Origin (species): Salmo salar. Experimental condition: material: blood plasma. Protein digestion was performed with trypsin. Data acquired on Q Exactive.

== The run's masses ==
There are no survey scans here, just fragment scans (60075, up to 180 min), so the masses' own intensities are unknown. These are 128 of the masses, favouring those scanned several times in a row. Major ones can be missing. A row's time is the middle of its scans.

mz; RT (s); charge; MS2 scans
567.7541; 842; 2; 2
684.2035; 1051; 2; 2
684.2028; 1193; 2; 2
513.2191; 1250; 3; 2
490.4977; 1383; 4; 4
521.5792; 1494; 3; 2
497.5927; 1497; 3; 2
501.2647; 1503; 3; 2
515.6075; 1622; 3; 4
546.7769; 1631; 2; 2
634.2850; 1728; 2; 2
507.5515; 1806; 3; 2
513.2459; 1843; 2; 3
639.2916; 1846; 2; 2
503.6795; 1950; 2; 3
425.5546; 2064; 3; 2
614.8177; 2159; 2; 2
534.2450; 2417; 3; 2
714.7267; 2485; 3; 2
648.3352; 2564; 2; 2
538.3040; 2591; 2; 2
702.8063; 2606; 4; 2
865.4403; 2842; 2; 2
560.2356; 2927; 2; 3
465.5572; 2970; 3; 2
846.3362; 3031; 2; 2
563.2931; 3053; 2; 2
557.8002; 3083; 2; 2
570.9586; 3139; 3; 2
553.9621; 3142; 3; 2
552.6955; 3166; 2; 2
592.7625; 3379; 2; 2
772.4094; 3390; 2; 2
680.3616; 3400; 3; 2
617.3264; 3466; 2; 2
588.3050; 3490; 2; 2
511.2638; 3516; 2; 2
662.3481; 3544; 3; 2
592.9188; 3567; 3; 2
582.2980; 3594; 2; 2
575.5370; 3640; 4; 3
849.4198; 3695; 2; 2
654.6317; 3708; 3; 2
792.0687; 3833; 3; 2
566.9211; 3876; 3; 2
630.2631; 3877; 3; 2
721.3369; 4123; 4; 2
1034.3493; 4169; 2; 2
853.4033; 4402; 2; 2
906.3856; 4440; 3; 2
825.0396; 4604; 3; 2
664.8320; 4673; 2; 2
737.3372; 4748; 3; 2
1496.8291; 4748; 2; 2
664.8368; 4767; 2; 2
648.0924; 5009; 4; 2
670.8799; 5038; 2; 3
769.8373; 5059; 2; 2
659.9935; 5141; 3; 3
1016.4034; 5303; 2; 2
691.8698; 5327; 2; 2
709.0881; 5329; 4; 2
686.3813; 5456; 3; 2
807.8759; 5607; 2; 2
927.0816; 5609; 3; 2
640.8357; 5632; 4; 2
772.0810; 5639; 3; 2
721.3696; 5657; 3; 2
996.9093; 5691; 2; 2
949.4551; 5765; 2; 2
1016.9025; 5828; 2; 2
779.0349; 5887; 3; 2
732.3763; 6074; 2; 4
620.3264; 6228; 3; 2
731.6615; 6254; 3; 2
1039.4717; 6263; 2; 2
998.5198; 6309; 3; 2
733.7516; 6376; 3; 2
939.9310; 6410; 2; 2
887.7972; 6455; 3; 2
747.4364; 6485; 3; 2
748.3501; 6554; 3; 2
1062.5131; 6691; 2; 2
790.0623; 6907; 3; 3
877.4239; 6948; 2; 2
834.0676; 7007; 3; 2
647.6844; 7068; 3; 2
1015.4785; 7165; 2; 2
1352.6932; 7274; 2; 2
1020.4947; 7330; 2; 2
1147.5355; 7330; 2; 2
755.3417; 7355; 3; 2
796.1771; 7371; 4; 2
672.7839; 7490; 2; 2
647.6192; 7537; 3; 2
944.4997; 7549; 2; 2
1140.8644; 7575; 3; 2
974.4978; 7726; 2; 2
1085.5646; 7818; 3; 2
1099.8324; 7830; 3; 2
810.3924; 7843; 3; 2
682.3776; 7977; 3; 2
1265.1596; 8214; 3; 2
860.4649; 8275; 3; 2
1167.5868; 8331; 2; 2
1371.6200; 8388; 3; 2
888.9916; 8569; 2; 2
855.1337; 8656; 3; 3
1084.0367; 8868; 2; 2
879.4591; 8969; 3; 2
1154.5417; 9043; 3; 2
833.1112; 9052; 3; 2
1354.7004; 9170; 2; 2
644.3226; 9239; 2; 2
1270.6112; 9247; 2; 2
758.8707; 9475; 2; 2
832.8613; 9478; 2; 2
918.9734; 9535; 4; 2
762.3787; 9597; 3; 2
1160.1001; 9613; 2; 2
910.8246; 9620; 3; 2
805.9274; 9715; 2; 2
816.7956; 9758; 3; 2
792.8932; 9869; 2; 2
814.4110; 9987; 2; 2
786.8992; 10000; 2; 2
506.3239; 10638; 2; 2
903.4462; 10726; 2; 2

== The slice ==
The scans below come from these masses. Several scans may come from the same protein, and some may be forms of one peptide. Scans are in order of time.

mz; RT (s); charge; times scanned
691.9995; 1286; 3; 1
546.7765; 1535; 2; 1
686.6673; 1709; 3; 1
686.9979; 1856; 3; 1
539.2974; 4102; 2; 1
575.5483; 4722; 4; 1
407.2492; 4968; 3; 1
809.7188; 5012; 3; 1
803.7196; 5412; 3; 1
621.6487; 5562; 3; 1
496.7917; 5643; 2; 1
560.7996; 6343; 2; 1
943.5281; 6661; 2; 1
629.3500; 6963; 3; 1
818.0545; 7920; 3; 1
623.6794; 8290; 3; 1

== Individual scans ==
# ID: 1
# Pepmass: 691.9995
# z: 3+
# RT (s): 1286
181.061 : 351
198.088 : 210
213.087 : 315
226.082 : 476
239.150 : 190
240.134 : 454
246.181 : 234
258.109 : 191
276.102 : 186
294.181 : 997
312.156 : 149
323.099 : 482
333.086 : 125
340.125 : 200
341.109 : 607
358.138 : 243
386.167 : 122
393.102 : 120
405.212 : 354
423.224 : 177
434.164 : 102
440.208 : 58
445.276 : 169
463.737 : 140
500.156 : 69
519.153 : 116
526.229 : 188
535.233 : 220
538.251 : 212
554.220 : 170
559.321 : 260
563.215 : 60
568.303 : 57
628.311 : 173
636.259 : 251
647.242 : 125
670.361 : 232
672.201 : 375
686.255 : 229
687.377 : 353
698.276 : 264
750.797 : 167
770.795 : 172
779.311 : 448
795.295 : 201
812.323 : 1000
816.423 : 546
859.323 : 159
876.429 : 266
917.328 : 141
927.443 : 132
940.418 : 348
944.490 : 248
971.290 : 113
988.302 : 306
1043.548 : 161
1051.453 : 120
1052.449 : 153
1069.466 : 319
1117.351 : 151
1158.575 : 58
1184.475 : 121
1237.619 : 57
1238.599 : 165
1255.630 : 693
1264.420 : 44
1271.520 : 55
Interpretation: ASM[Oxidation]QEQKPDVQEQNAQVK
Est. probability: 0.99
From: Apolipoprotein B-100 (LOC106571178, A0A1S3M854)
Explained peaks: y2+ at 246.181, y4+ at 445.276, y5+ at 559.321, y6+ at 687.377, y7+ at 816.423, y8+ at 944.490, y9+ at 1043.548, y10+ at 1158.575, y11+ at 1255.630, y11++ at 628.311, b4+ at 434.164, b5+ at 563.215, y6-NH3+ at 670.361, y8-NH3+ at 927.443, y8-H2O++ at 463.737, y11-H2O+ at 1237.619, y11-NH3+ at 1238.599, y15-NH3++ at 876.429, internal PDV at 312.156, internal QEQ at 386.167

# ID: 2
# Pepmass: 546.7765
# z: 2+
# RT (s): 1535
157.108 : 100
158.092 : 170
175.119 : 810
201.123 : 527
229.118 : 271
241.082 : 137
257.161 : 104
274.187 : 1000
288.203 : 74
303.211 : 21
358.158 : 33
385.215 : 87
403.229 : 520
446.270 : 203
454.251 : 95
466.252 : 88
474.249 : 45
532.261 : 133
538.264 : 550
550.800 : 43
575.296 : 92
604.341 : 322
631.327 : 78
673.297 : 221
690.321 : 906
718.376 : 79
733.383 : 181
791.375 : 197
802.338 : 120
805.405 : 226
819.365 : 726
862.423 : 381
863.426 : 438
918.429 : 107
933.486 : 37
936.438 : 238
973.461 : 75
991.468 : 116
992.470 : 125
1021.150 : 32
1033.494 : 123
Interpretation: RMSVTDEVR
Est. probability: 0.99
From: Apolipoprotein B-100 (LOC106571178, A0A1S3M854)
Explained peaks: y1+ at 175.119, y2+ at 274.187, y3+ at 403.229, y6+ at 718.376, y7+ at 805.405, y8+ at 936.438, b4+ at 474.249, b5+ at 575.296, b6+ at 690.321, b7+ at 819.365, b8+ at 918.429, y1-H2O+ at 157.108, y1-NH3+ at 158.092, y2-NH3+ at 257.161, y3-H2O+ at 385.215, b3-NH3+ at 358.158, b4-NH3++ at 229.118, b6-NH3+ at 673.297, b7-NH3+ at 802.338, a7+ at 791.375, prec-NH3++ at 538.264, internal VT at 201.123

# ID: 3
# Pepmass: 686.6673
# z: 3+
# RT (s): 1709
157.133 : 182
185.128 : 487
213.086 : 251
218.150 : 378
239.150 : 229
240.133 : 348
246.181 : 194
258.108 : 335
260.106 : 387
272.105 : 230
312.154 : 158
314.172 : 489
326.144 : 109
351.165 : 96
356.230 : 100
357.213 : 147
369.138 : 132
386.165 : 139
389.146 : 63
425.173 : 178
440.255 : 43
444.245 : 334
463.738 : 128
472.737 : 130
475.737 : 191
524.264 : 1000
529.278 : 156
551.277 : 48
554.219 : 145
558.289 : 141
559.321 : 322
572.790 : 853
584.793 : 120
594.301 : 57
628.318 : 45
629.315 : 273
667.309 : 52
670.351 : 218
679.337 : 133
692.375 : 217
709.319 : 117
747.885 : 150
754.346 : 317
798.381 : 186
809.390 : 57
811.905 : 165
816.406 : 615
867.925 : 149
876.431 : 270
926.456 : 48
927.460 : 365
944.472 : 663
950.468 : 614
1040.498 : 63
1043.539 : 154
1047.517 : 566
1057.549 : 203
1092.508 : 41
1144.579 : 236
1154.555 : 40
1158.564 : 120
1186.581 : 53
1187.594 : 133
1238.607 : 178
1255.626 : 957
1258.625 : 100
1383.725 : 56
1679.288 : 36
Against scan 1, this peptide measures about 16.00 Da lighter. Recurring here: that scan's y2+, y5+, y7+, y8+, y9+, y10+, y11+ and y11++.
Interpretation: ASMQEQKPDVQEQNAQVK
Est. probability: 0.99
From: Apolipoprotein B-100 (LOC106571178, A0A1S3M854)
Explained peaks: y2+ at 246.181, y5+ at 559.321, y7+ at 816.406, y8+ at 944.472, y8++ at 472.737, y9+ at 1043.539, y10+ at 1158.564, y11+ at 1255.626, y11++ at 628.318, y12+ at 1383.725, y12++ at 692.375, y16++ at 950.468, y3-H2O+ at 356.230, y3-NH3+ at 357.213, y6-NH3+ at 670.351, y8-H2O+ at 926.456, y8-NH3+ at 927.460, y8-H2O++ at 463.738, y11-NH3+ at 1238.607, y13-NH3++ at 747.885, y14-H2O++ at 811.905, y15-NH3++ at 876.431, b3-H2O+ at 272.105, internal PDV at 312.154, internal QEQ at 386.165, internal MQE at 389.146
Further peaks fit a co-eluting peptide: IAELKEENPEAK [z=2] - b2+ at 185.128, y2+ at 218.150, b3+ at 314.172, y4+ at 444.245, y5+ at 558.289, y9+ at 1057.549

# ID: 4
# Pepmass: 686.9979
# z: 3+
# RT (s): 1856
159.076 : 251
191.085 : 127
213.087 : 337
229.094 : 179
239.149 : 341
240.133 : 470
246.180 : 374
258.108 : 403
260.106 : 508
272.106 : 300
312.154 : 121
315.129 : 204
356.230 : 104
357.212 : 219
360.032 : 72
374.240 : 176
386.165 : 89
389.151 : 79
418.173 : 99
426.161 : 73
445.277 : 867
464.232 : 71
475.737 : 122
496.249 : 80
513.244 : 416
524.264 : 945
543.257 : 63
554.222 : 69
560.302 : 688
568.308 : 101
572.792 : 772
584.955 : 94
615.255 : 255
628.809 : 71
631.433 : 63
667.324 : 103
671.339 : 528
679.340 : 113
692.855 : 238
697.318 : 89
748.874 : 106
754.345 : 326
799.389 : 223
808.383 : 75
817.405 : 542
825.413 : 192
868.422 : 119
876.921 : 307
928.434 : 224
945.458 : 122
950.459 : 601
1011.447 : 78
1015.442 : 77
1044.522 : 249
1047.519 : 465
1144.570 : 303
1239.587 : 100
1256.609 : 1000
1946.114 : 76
Relative to scan 3, this peptide measures about 0.99 Da heavier. Recurring here: that scan's y2+. Moved by the same mass: scan 3's y5+ to 560.302, y7+ to 817.405, y8+ to 945.458, y9+ to 1044.522, y11+ to 1256.609.
Interpretation: ASMQEQKPDVQEQN[Deamidated]AQVK
Est. probability: 0.98
From: Apolipoprotein B-100 (LOC106571178, A0A1S3M854)
Explained peaks: y2+ at 246.180, y3+ at 374.240, y4+ at 445.277, y5+ at 560.302, y7+ at 817.405, y8+ at 945.458, y9+ at 1044.522, y11+ at 1256.609, y11++ at 628.809, y12++ at 692.855, b2+ at 159.076, b4+ at 418.173, b9+ at 1015.442, y3-H2O+ at 356.230, y3-NH3+ at 357.212, y6-NH3+ at 671.339, y7-H2O+ at 799.389, y8-NH3+ at 928.434, y8-H2O++ at 464.232, y11-NH3+ at 1239.587, y15-NH3++ at 876.921, b3-H2O+ at 272.106, internal PD at 213.087, internal QE at 258.108, internal MQ at 260.106, internal PDV at 312.154, internal QN[Deamidated]A at 315.129, internal QEQ at 386.165, internal MQE at 389.151, internal PDVQEQ at 697.318

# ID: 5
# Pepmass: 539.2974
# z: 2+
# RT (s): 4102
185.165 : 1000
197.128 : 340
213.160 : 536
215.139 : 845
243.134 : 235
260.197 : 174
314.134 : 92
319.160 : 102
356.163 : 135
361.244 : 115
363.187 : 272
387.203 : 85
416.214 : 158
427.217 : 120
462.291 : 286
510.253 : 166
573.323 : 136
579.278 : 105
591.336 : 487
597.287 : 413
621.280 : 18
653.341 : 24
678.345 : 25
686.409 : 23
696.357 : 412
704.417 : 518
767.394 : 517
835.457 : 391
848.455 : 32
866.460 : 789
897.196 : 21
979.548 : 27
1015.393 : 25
Interpretation: EIMLETTLK
Est. probability: 0.99
From: Apolipoprotein B-100 (LOC106571178, A0A1S3M854)
Explained peaks: y2+ at 260.197, y3+ at 361.244, y4+ at 462.291, y5+ at 591.336, y6+ at 704.417, y7+ at 835.457, b2+ at 243.134, y5-H2O+ at 573.323, y6-H2O+ at 686.409, b3-H2O+ at 356.163, a2+ at 215.139
Further peaks fit a co-eluting peptide: VIVAVSFSEK [z=2] - b2+ at 213.160, y3+ at 363.187, y4+ at 510.253, y5+ at 597.287, y6+ at 696.357, y7+ at 767.394, y8+ at 866.460, y9+ at 979.548

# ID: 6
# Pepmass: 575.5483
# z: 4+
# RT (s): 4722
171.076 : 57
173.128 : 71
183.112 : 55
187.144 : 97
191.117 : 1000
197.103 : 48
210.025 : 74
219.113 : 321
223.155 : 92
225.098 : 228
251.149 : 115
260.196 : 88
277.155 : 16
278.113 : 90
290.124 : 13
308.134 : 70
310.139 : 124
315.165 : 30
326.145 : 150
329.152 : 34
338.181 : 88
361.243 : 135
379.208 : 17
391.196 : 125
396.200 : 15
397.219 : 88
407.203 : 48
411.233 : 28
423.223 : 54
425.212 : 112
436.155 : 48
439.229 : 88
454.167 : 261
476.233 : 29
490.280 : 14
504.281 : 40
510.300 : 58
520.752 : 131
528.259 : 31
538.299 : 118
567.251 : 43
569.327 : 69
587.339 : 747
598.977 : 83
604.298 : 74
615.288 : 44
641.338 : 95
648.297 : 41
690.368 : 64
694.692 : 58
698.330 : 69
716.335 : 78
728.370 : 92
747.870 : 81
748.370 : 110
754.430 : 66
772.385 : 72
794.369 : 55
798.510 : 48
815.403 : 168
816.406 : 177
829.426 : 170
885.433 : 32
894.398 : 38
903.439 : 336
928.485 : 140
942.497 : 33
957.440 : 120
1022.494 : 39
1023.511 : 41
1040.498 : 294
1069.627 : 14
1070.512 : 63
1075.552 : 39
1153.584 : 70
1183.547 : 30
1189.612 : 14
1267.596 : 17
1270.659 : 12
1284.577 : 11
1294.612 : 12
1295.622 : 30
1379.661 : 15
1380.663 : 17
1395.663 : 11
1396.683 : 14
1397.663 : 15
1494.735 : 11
Interpretation: AFVTSHIYNIIHSNDPETIK
Est. probability: 0.99
From: Apolipoprotein B-100 (LOC106571178, A0A1S3M854)
Explained peaks: y2+ at 260.196, y3+ at 361.243, y4+ at 490.280, y5+ at 587.339, y7+ at 816.406, y8+ at 903.439, y9+ at 1040.498, y9++ at 520.752, y10+ at 1153.584, y13++ at 772.385, b2+ at 219.113, y5-H2O+ at 569.327, y8-H2O+ at 885.433, y9-H2O+ at 1022.494, a2+ at 191.117, internal SH-CO at 197.103, internal HI-CO at 223.155, internal SH at 225.098, internal HI at 251.149, internal IY at 277.155, internal YN at 278.113, internal TSH-H2O at 308.134, internal TSH at 326.145, internal SHI at 338.181, internal IYN at 391.196, internal VTSH at 425.212, internal TSHI at 439.229, internal HSND at 454.167, internal IYNI at 504.281, internal HIYN at 528.259

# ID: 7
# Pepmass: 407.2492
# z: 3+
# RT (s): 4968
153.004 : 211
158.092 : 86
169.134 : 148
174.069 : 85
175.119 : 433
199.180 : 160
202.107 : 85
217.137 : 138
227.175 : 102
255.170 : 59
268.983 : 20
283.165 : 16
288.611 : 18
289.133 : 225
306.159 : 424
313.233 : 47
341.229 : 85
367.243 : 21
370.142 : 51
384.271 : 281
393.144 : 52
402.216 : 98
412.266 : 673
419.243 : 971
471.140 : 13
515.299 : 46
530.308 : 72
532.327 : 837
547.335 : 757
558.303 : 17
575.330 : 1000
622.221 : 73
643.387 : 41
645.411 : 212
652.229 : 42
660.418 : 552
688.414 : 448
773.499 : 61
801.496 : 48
Interpretation: RLAAYLILMR
Est. probability: 0.99
From: Apolipoprotein B-100 (LOC106571178, A0A1S3M854)
Explained peaks: y1+ at 175.119, y2+ at 306.159, y3+ at 419.243, y4+ at 532.327, y5+ at 645.411, b3+ at 341.229, b4+ at 412.266, b5+ at 575.330, b6+ at 688.414, b7+ at 801.496, y1-NH3+ at 158.092, y2-NH3+ at 289.133, y3-NH3+ at 402.216, y4-NH3+ at 515.299, b5-NH3+ at 558.303, a3+ at 313.233, a4+ at 384.271, a5+ at 547.335, a6+ at 660.418, a7+ at 773.499, internal LI-CO at 199.180, internal LI at 227.175

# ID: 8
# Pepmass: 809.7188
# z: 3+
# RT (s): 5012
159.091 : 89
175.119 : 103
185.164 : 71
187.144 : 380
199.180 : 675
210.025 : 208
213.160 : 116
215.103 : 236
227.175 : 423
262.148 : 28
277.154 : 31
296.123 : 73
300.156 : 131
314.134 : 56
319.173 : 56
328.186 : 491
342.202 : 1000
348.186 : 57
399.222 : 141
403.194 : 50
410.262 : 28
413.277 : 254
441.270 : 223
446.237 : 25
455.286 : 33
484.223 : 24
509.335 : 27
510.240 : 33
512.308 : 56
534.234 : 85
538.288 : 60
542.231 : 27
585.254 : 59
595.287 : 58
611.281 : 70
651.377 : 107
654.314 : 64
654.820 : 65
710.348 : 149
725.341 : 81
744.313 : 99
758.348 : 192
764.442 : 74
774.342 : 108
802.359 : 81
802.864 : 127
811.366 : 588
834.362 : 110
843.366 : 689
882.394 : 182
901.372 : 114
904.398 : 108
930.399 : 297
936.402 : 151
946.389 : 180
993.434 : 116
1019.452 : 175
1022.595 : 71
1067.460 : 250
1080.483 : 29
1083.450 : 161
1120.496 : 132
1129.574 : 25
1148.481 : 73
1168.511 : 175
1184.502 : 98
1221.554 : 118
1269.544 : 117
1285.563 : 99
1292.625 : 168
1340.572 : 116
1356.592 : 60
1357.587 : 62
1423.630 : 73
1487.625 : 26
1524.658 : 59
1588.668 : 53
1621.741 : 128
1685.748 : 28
Interpretation: ILDVLADPTMATTHGDYTTM[Oxidation]SR picked at isotope +2
Est. probability: 0.65
Alternative assignments: ILDVLADPTM[Oxidation]ATTHGDYTTMSR picked at isotope +2 (0.30)
Same sequence; the site is what is uncertain.
From: Apolipoprotein B-100 (LOC106571178, A0A1S3M854)
Explained peaks (best match): y1+ at 175.119, y2+ at 262.148, y4+ at 510.240, y5+ at 611.281, y6+ at 774.342, y8+ at 946.389, y9+ at 1083.450, y9++ at 542.231, y10+ at 1184.502, y11+ at 1285.563, y12+ at 1356.592, y13+ at 1487.625, y13++ at 744.313, y14+ at 1588.668, y15+ at 1685.748, y15++ at 843.366, y17++ at 936.402, b2+ at 227.175, b3+ at 342.202, b4+ at 441.270, y4-CH4SO+ at 446.237, y6-CH4SO+ at 710.348, y8-CH4SO+ at 882.394, y9-CH4SO+ at 1019.452, y10-CH4SO+ at 1120.496, y11-CH4SO+ at 1221.554, y13-CH4SO+ at 1423.630, y15-CH4SO++ at 811.366, y15-H2O++ at 834.362, y17-CH4SO++ at 904.398, a2+ at 199.180, a4+ at 413.277, internal DPT-H2O at 296.123, internal LAD at 300.156, internal DPT at 314.134, internal LDV at 328.186, internal DVLA at 399.222, y12+ isotope at 1357.587

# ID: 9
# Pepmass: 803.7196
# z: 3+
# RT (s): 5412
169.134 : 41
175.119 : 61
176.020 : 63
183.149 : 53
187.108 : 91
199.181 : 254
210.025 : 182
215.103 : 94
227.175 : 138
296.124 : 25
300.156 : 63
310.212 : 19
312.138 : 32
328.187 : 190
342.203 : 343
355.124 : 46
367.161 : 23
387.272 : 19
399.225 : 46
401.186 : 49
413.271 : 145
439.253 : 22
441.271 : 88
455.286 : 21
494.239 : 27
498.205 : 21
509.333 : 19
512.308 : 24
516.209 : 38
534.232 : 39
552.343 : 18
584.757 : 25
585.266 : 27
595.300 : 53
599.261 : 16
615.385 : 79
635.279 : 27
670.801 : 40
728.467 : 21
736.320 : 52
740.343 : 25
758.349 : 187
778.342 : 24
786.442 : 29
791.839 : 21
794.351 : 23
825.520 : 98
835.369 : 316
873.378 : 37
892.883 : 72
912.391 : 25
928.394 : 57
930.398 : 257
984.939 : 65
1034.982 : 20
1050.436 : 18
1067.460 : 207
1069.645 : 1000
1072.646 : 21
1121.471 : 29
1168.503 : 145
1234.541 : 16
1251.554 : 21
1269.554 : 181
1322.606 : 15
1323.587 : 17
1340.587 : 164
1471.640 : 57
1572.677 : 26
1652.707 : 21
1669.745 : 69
Interpretation: ILDVLADPTMATTHGDYTTMSR
Est. probability: 0.99
From: Apolipoprotein B-100 (LOC106571178, A0A1S3M854)
Explained peaks: y1+ at 175.119, y4+ at 494.239, y6+ at 758.349, y7+ at 873.378, y8+ at 930.398, y9+ at 1067.460, y9++ at 534.232, y10+ at 1168.503, y10++ at 584.757, y11+ at 1269.554, y11++ at 635.279, y12+ at 1340.587, y12++ at 670.801, y13+ at 1471.640, y13++ at 736.320, y14+ at 1572.677, y15+ at 1669.745, y15++ at 835.369, y16++ at 892.883, y17++ at 928.394, y18++ at 984.939, b2+ at 227.175, b3+ at 342.203, b4+ at 441.271, y6-H2O+ at 740.343, y8-H2O+ at 912.391, y9-NH3+ at 1050.436, y15-NH3+ at 1652.707, a2+ at 199.181, internal DV-CO at 187.108, internal DV at 215.103, internal LAD at 300.156, internal LDV at 328.187, internal DVLA at 399.225, internal PTMA at 401.186

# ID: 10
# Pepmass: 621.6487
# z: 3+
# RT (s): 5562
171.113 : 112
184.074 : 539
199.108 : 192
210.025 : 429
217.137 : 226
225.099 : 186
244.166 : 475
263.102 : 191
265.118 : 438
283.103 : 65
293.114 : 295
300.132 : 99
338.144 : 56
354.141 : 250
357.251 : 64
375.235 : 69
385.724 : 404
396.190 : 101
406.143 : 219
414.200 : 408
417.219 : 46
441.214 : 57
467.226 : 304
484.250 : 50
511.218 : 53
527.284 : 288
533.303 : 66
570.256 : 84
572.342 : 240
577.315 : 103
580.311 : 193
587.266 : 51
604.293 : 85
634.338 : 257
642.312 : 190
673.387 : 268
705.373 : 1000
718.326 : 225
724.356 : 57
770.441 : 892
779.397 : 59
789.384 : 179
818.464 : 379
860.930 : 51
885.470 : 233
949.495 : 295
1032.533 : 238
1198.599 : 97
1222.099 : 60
Interpretation: TSVQGNMIFDPTSQLPK
Est. probability: 0.99
From: Apolipoprotein B-100 (LOC106571178, A0A1S3M854)
Explained peaks: y2+ at 244.166, y3+ at 357.251, y5+ at 572.342, y6+ at 673.387, y7+ at 770.441, y7++ at 385.724, y8+ at 885.470, y9+ at 1032.533, b7+ at 718.326, y14-H2O++ at 779.397, b6-NH3+ at 570.256, internal QGN at 300.132, internal PTSQ at 414.200, internal PTSQL at 527.284

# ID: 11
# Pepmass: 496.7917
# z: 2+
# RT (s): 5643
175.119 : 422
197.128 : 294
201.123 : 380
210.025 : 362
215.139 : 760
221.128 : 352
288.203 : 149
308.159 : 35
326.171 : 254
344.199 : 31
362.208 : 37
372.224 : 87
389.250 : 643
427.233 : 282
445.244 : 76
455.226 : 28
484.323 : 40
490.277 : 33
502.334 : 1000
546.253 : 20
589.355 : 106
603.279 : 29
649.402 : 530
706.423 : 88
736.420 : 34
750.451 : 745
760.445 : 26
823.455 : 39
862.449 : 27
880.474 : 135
Interpretation: ELTFLTLR
Est. probability: 0.99
From: Apolipoprotein B-100 (LOC106571178, A0A1S3M854)
Explained peaks: y1+ at 175.119, y2+ at 288.203, y3+ at 389.250, y4+ at 502.334, y5+ at 649.402, y6+ at 750.451, y3-NH3+ at 372.224, y4-H2O+ at 484.323, b3-H2O+ at 326.171, a2+ at 215.139, internal LTF-H2O at 344.199, internal LTF at 362.208

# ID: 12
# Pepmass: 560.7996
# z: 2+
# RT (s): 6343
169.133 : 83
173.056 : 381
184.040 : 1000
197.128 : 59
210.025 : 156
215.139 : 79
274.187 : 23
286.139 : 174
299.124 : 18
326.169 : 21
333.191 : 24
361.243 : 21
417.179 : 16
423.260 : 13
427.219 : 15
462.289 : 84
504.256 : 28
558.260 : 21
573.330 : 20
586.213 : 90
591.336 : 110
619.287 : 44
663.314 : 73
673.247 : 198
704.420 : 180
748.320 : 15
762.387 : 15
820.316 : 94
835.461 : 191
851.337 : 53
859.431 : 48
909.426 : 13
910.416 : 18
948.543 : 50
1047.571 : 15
Relative to scan 5, the neutral mass is about 43.00 Da heavier. Recurring here: scan 5's y3+, y4+, y5+, y6+ and y7+. Shifted by that mass: scan 5's b2+ to 286.139.
Interpretation: [Carbamyl]-EIMLETTLK
Est. probability: 0.90
From: Apolipoprotein B-100 (LOC106571178, A0A1S3M854)
Explained peaks: y3+ at 361.243, y4+ at 462.289, y5+ at 591.336, y6+ at 704.420, y7+ at 835.461, y8+ at 948.543, b1+ at 173.056, b2+ at 286.139, b3+ at 417.179, y5-H2O+ at 573.330

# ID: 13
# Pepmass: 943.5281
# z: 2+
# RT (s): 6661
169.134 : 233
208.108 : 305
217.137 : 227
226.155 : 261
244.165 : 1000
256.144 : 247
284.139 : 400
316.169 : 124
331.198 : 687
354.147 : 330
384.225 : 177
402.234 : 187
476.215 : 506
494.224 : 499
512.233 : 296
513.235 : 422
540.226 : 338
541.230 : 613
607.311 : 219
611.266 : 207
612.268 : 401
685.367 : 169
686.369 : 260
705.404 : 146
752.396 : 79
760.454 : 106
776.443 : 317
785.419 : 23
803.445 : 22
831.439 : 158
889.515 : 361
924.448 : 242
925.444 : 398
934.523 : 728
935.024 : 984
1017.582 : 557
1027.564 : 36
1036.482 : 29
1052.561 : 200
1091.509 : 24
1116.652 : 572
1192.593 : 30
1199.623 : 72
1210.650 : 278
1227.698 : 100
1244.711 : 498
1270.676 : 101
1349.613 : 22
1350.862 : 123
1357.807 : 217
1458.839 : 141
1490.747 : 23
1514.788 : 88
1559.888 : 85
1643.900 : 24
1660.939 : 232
Interpretation: QPTTTLQVQLAAIQAFR
Est. probability: 0.99
From: Apolipoprotein B-100 (LOC106571178, A0A1S3M854)
Explained peaks: y6+ at 705.404, y7+ at 776.443, y9+ at 1017.582, y10+ at 1116.652, y11+ at 1244.711, y12+ at 1357.807, y13+ at 1458.839, y14+ at 1559.888, y15+ at 1660.939, y11-NH3+ at 1227.698, y15-NH3+ at 1643.900, b2-H2O+ at 208.108, b5-NH3+ at 512.233, b7-H2O+ at 752.396, prec-H2O++ at 934.523, prec-NH3++ at 935.024, internal QLAA at 384.225

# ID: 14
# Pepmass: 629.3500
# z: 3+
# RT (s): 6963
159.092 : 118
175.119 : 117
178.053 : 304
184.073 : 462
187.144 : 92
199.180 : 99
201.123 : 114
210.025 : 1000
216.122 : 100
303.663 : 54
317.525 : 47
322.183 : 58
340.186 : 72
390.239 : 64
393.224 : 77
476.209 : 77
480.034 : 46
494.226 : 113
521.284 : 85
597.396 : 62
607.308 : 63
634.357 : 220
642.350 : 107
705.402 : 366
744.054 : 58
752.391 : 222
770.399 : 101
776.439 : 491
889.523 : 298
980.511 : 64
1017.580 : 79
Same neutral mass as scan 13, at another charge, but 5 min later. The peaks in common include that scan's y6+, y7+ and y9+.
Interpretation: QPTTTLQVQLAAIQAFR
Est. probability: 0.90
From: Apolipoprotein B-100 (LOC106571178, A0A1S3M854)
Explained peaks: y1+ at 175.119, y2+ at 322.183, y3+ at 393.224, y4+ at 521.284, y5+ at 634.357, y6+ at 705.402, y7+ at 776.439, y8+ at 889.523, y9+ at 1017.580, b6+ at 642.350, b7+ at 770.399, b7-H2O+ at 752.391, b9-NH3+ at 980.511

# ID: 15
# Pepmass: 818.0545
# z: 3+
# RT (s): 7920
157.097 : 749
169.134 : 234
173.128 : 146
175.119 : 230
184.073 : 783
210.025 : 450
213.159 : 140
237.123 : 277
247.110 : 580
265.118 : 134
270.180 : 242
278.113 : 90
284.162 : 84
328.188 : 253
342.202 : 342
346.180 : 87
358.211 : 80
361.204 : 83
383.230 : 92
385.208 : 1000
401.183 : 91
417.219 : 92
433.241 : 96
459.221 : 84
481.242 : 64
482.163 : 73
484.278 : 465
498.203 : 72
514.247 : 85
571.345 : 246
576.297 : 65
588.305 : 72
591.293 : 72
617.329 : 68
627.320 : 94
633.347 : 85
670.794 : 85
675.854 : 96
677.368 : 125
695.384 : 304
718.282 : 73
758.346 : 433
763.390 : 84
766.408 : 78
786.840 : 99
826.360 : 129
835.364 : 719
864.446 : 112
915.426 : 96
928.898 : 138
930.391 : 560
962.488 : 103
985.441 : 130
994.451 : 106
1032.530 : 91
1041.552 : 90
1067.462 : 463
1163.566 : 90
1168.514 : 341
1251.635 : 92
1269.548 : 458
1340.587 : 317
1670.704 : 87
Against scan 9, this peptide measures about 43.00 Da heavier. Recurring here: that scan's y6+, y8+, y9+, y10+, y11+, y12+, y12++ and y15++. Moved by the same mass: that scan's b2+ to 270.180, b3+ to 385.208, b4+ to 484.278.
Interpretation: [Carbamyl]-ILDVLADPTMATTHGDYTTMSR
Est. probability: 0.90
From: Apolipoprotein B-100 (LOC106571178, A0A1S3M854)
Explained peaks: y1+ at 175.119, y6+ at 758.346, y8+ at 930.391, y9+ at 1067.462, y10+ at 1168.514, y11+ at 1269.548, y12+ at 1340.587, y12++ at 670.794, y14++ at 786.840, y15++ at 835.364, b1+ at 157.097, b2+ at 270.180, b3+ at 385.208, b4+ at 484.278, y15-H2O++ at 826.360, internal VL at 213.159, internal YT-CO at 237.123, internal YT at 265.118, internal LDV at 328.188, internal PTMA at 401.183

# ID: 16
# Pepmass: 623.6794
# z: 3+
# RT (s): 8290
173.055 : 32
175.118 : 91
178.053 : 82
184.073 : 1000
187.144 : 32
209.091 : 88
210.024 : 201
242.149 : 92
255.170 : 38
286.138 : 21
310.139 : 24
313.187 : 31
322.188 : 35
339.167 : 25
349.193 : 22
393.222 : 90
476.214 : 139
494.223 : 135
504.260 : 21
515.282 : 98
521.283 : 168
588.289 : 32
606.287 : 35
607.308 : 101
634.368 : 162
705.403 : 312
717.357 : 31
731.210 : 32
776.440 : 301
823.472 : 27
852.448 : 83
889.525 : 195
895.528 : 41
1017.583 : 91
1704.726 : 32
Compared with scan 14, the neutral mass is about 17.01 Da lighter. Recurring here: scan 14's y2+, y3+, y4+, y5+, y6+, y7+, y8+ and y9+.
Interpretation: [Gln->pyro-Glu]-QPTTTLQVQLAAIQAFR
Est. probability: 0.99
From: Apolipoprotein B-100 (LOC106571178, A0A1S3M854)
Explained peaks: y1+ at 175.118, y2+ at 322.188, y3+ at 393.222, y4+ at 521.283, y5+ at 634.368, y6+ at 705.403, y7+ at 776.440, y8+ at 889.525, y9+ at 1017.583, b2+ at 209.091, b3+ at 310.139, b8+ at 852.448, y4-NH3+ at 504.260, b5-H2O+ at 494.223, b6-H2O+ at 607.308, internal LQ at 242.149, internal QLA at 313.187

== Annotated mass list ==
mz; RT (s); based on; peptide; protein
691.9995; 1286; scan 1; ASM[Oxidation]QEQKPDVQEQNAQVK; Apolipoprotein B-100 (A0A1S3M854)
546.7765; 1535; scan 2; RMSVTDEVR; Apolipoprotein B-100 (A0A1S3M854)
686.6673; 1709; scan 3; ASMQEQKPDVQEQNAQVK; Apolipoprotein B-100 (A0A1S3M854)
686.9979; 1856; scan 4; ASMQEQKPDVQEQN[Deamidated]AQVK; Apolipoprotein B-100 (A0A1S3M854)
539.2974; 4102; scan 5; EIMLETTLK; Apolipoprotein B-100 (A0A1S3M854)
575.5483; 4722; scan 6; AFVTSHIYNIIHSNDPETIK; Apolipoprotein B-100 (A0A1S3M854)
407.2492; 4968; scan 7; RLAAYLILMR; Apolipoprotein B-100 (A0A1S3M854)
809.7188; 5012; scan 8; ILDVLADPTMATTHGDYTTM[Oxidation]SR picked at isotope +2 (site uncertain); Apolipoprotein B-100 (A0A1S3M854)
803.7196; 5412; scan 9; ILDVLADPTMATTHGDYTTMSR; Apolipoprotein B-100 (A0A1S3M854)
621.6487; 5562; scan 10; TSVQGNMIFDPTSQLPK; Apolipoprotein B-100 (A0A1S3M854)
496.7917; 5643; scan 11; ELTFLTLR; Apolipoprotein B-100 (A0A1S3M854)
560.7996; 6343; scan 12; [Carbamyl]-EIMLETTLK; Apolipoprotein B-100 (A0A1S3M854)
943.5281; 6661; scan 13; QPTTTLQVQLAAIQAFR; Apolipoprotein B-100 (A0A1S3M854)
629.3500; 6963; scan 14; QPTTTLQVQLAAIQAFR; Apolipoprotein B-100 (A0A1S3M854)
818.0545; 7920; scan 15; [Carbamyl]-ILDVLADPTMATTHGDYTTMSR; Apolipoprotein B-100 (A0A1S3M854)
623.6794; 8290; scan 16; [Gln->pyro-Glu]-QPTTTLQVQLAAIQAFR; Apolipoprotein B-100 (A0A1S3M854)

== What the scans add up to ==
- Scans 1, 2, 3, 4, 5, 6, 7, 8, 9, 10, 11, 12, 13, 14, 15 and 16: 9 peptides of Apolipoprotein B-100 (LOC106571178, A0A1S3M854). These scans cover residues 473-480, 506-531, 548-557, 573-610, 615-636 and 649-674 of its 3313 residues.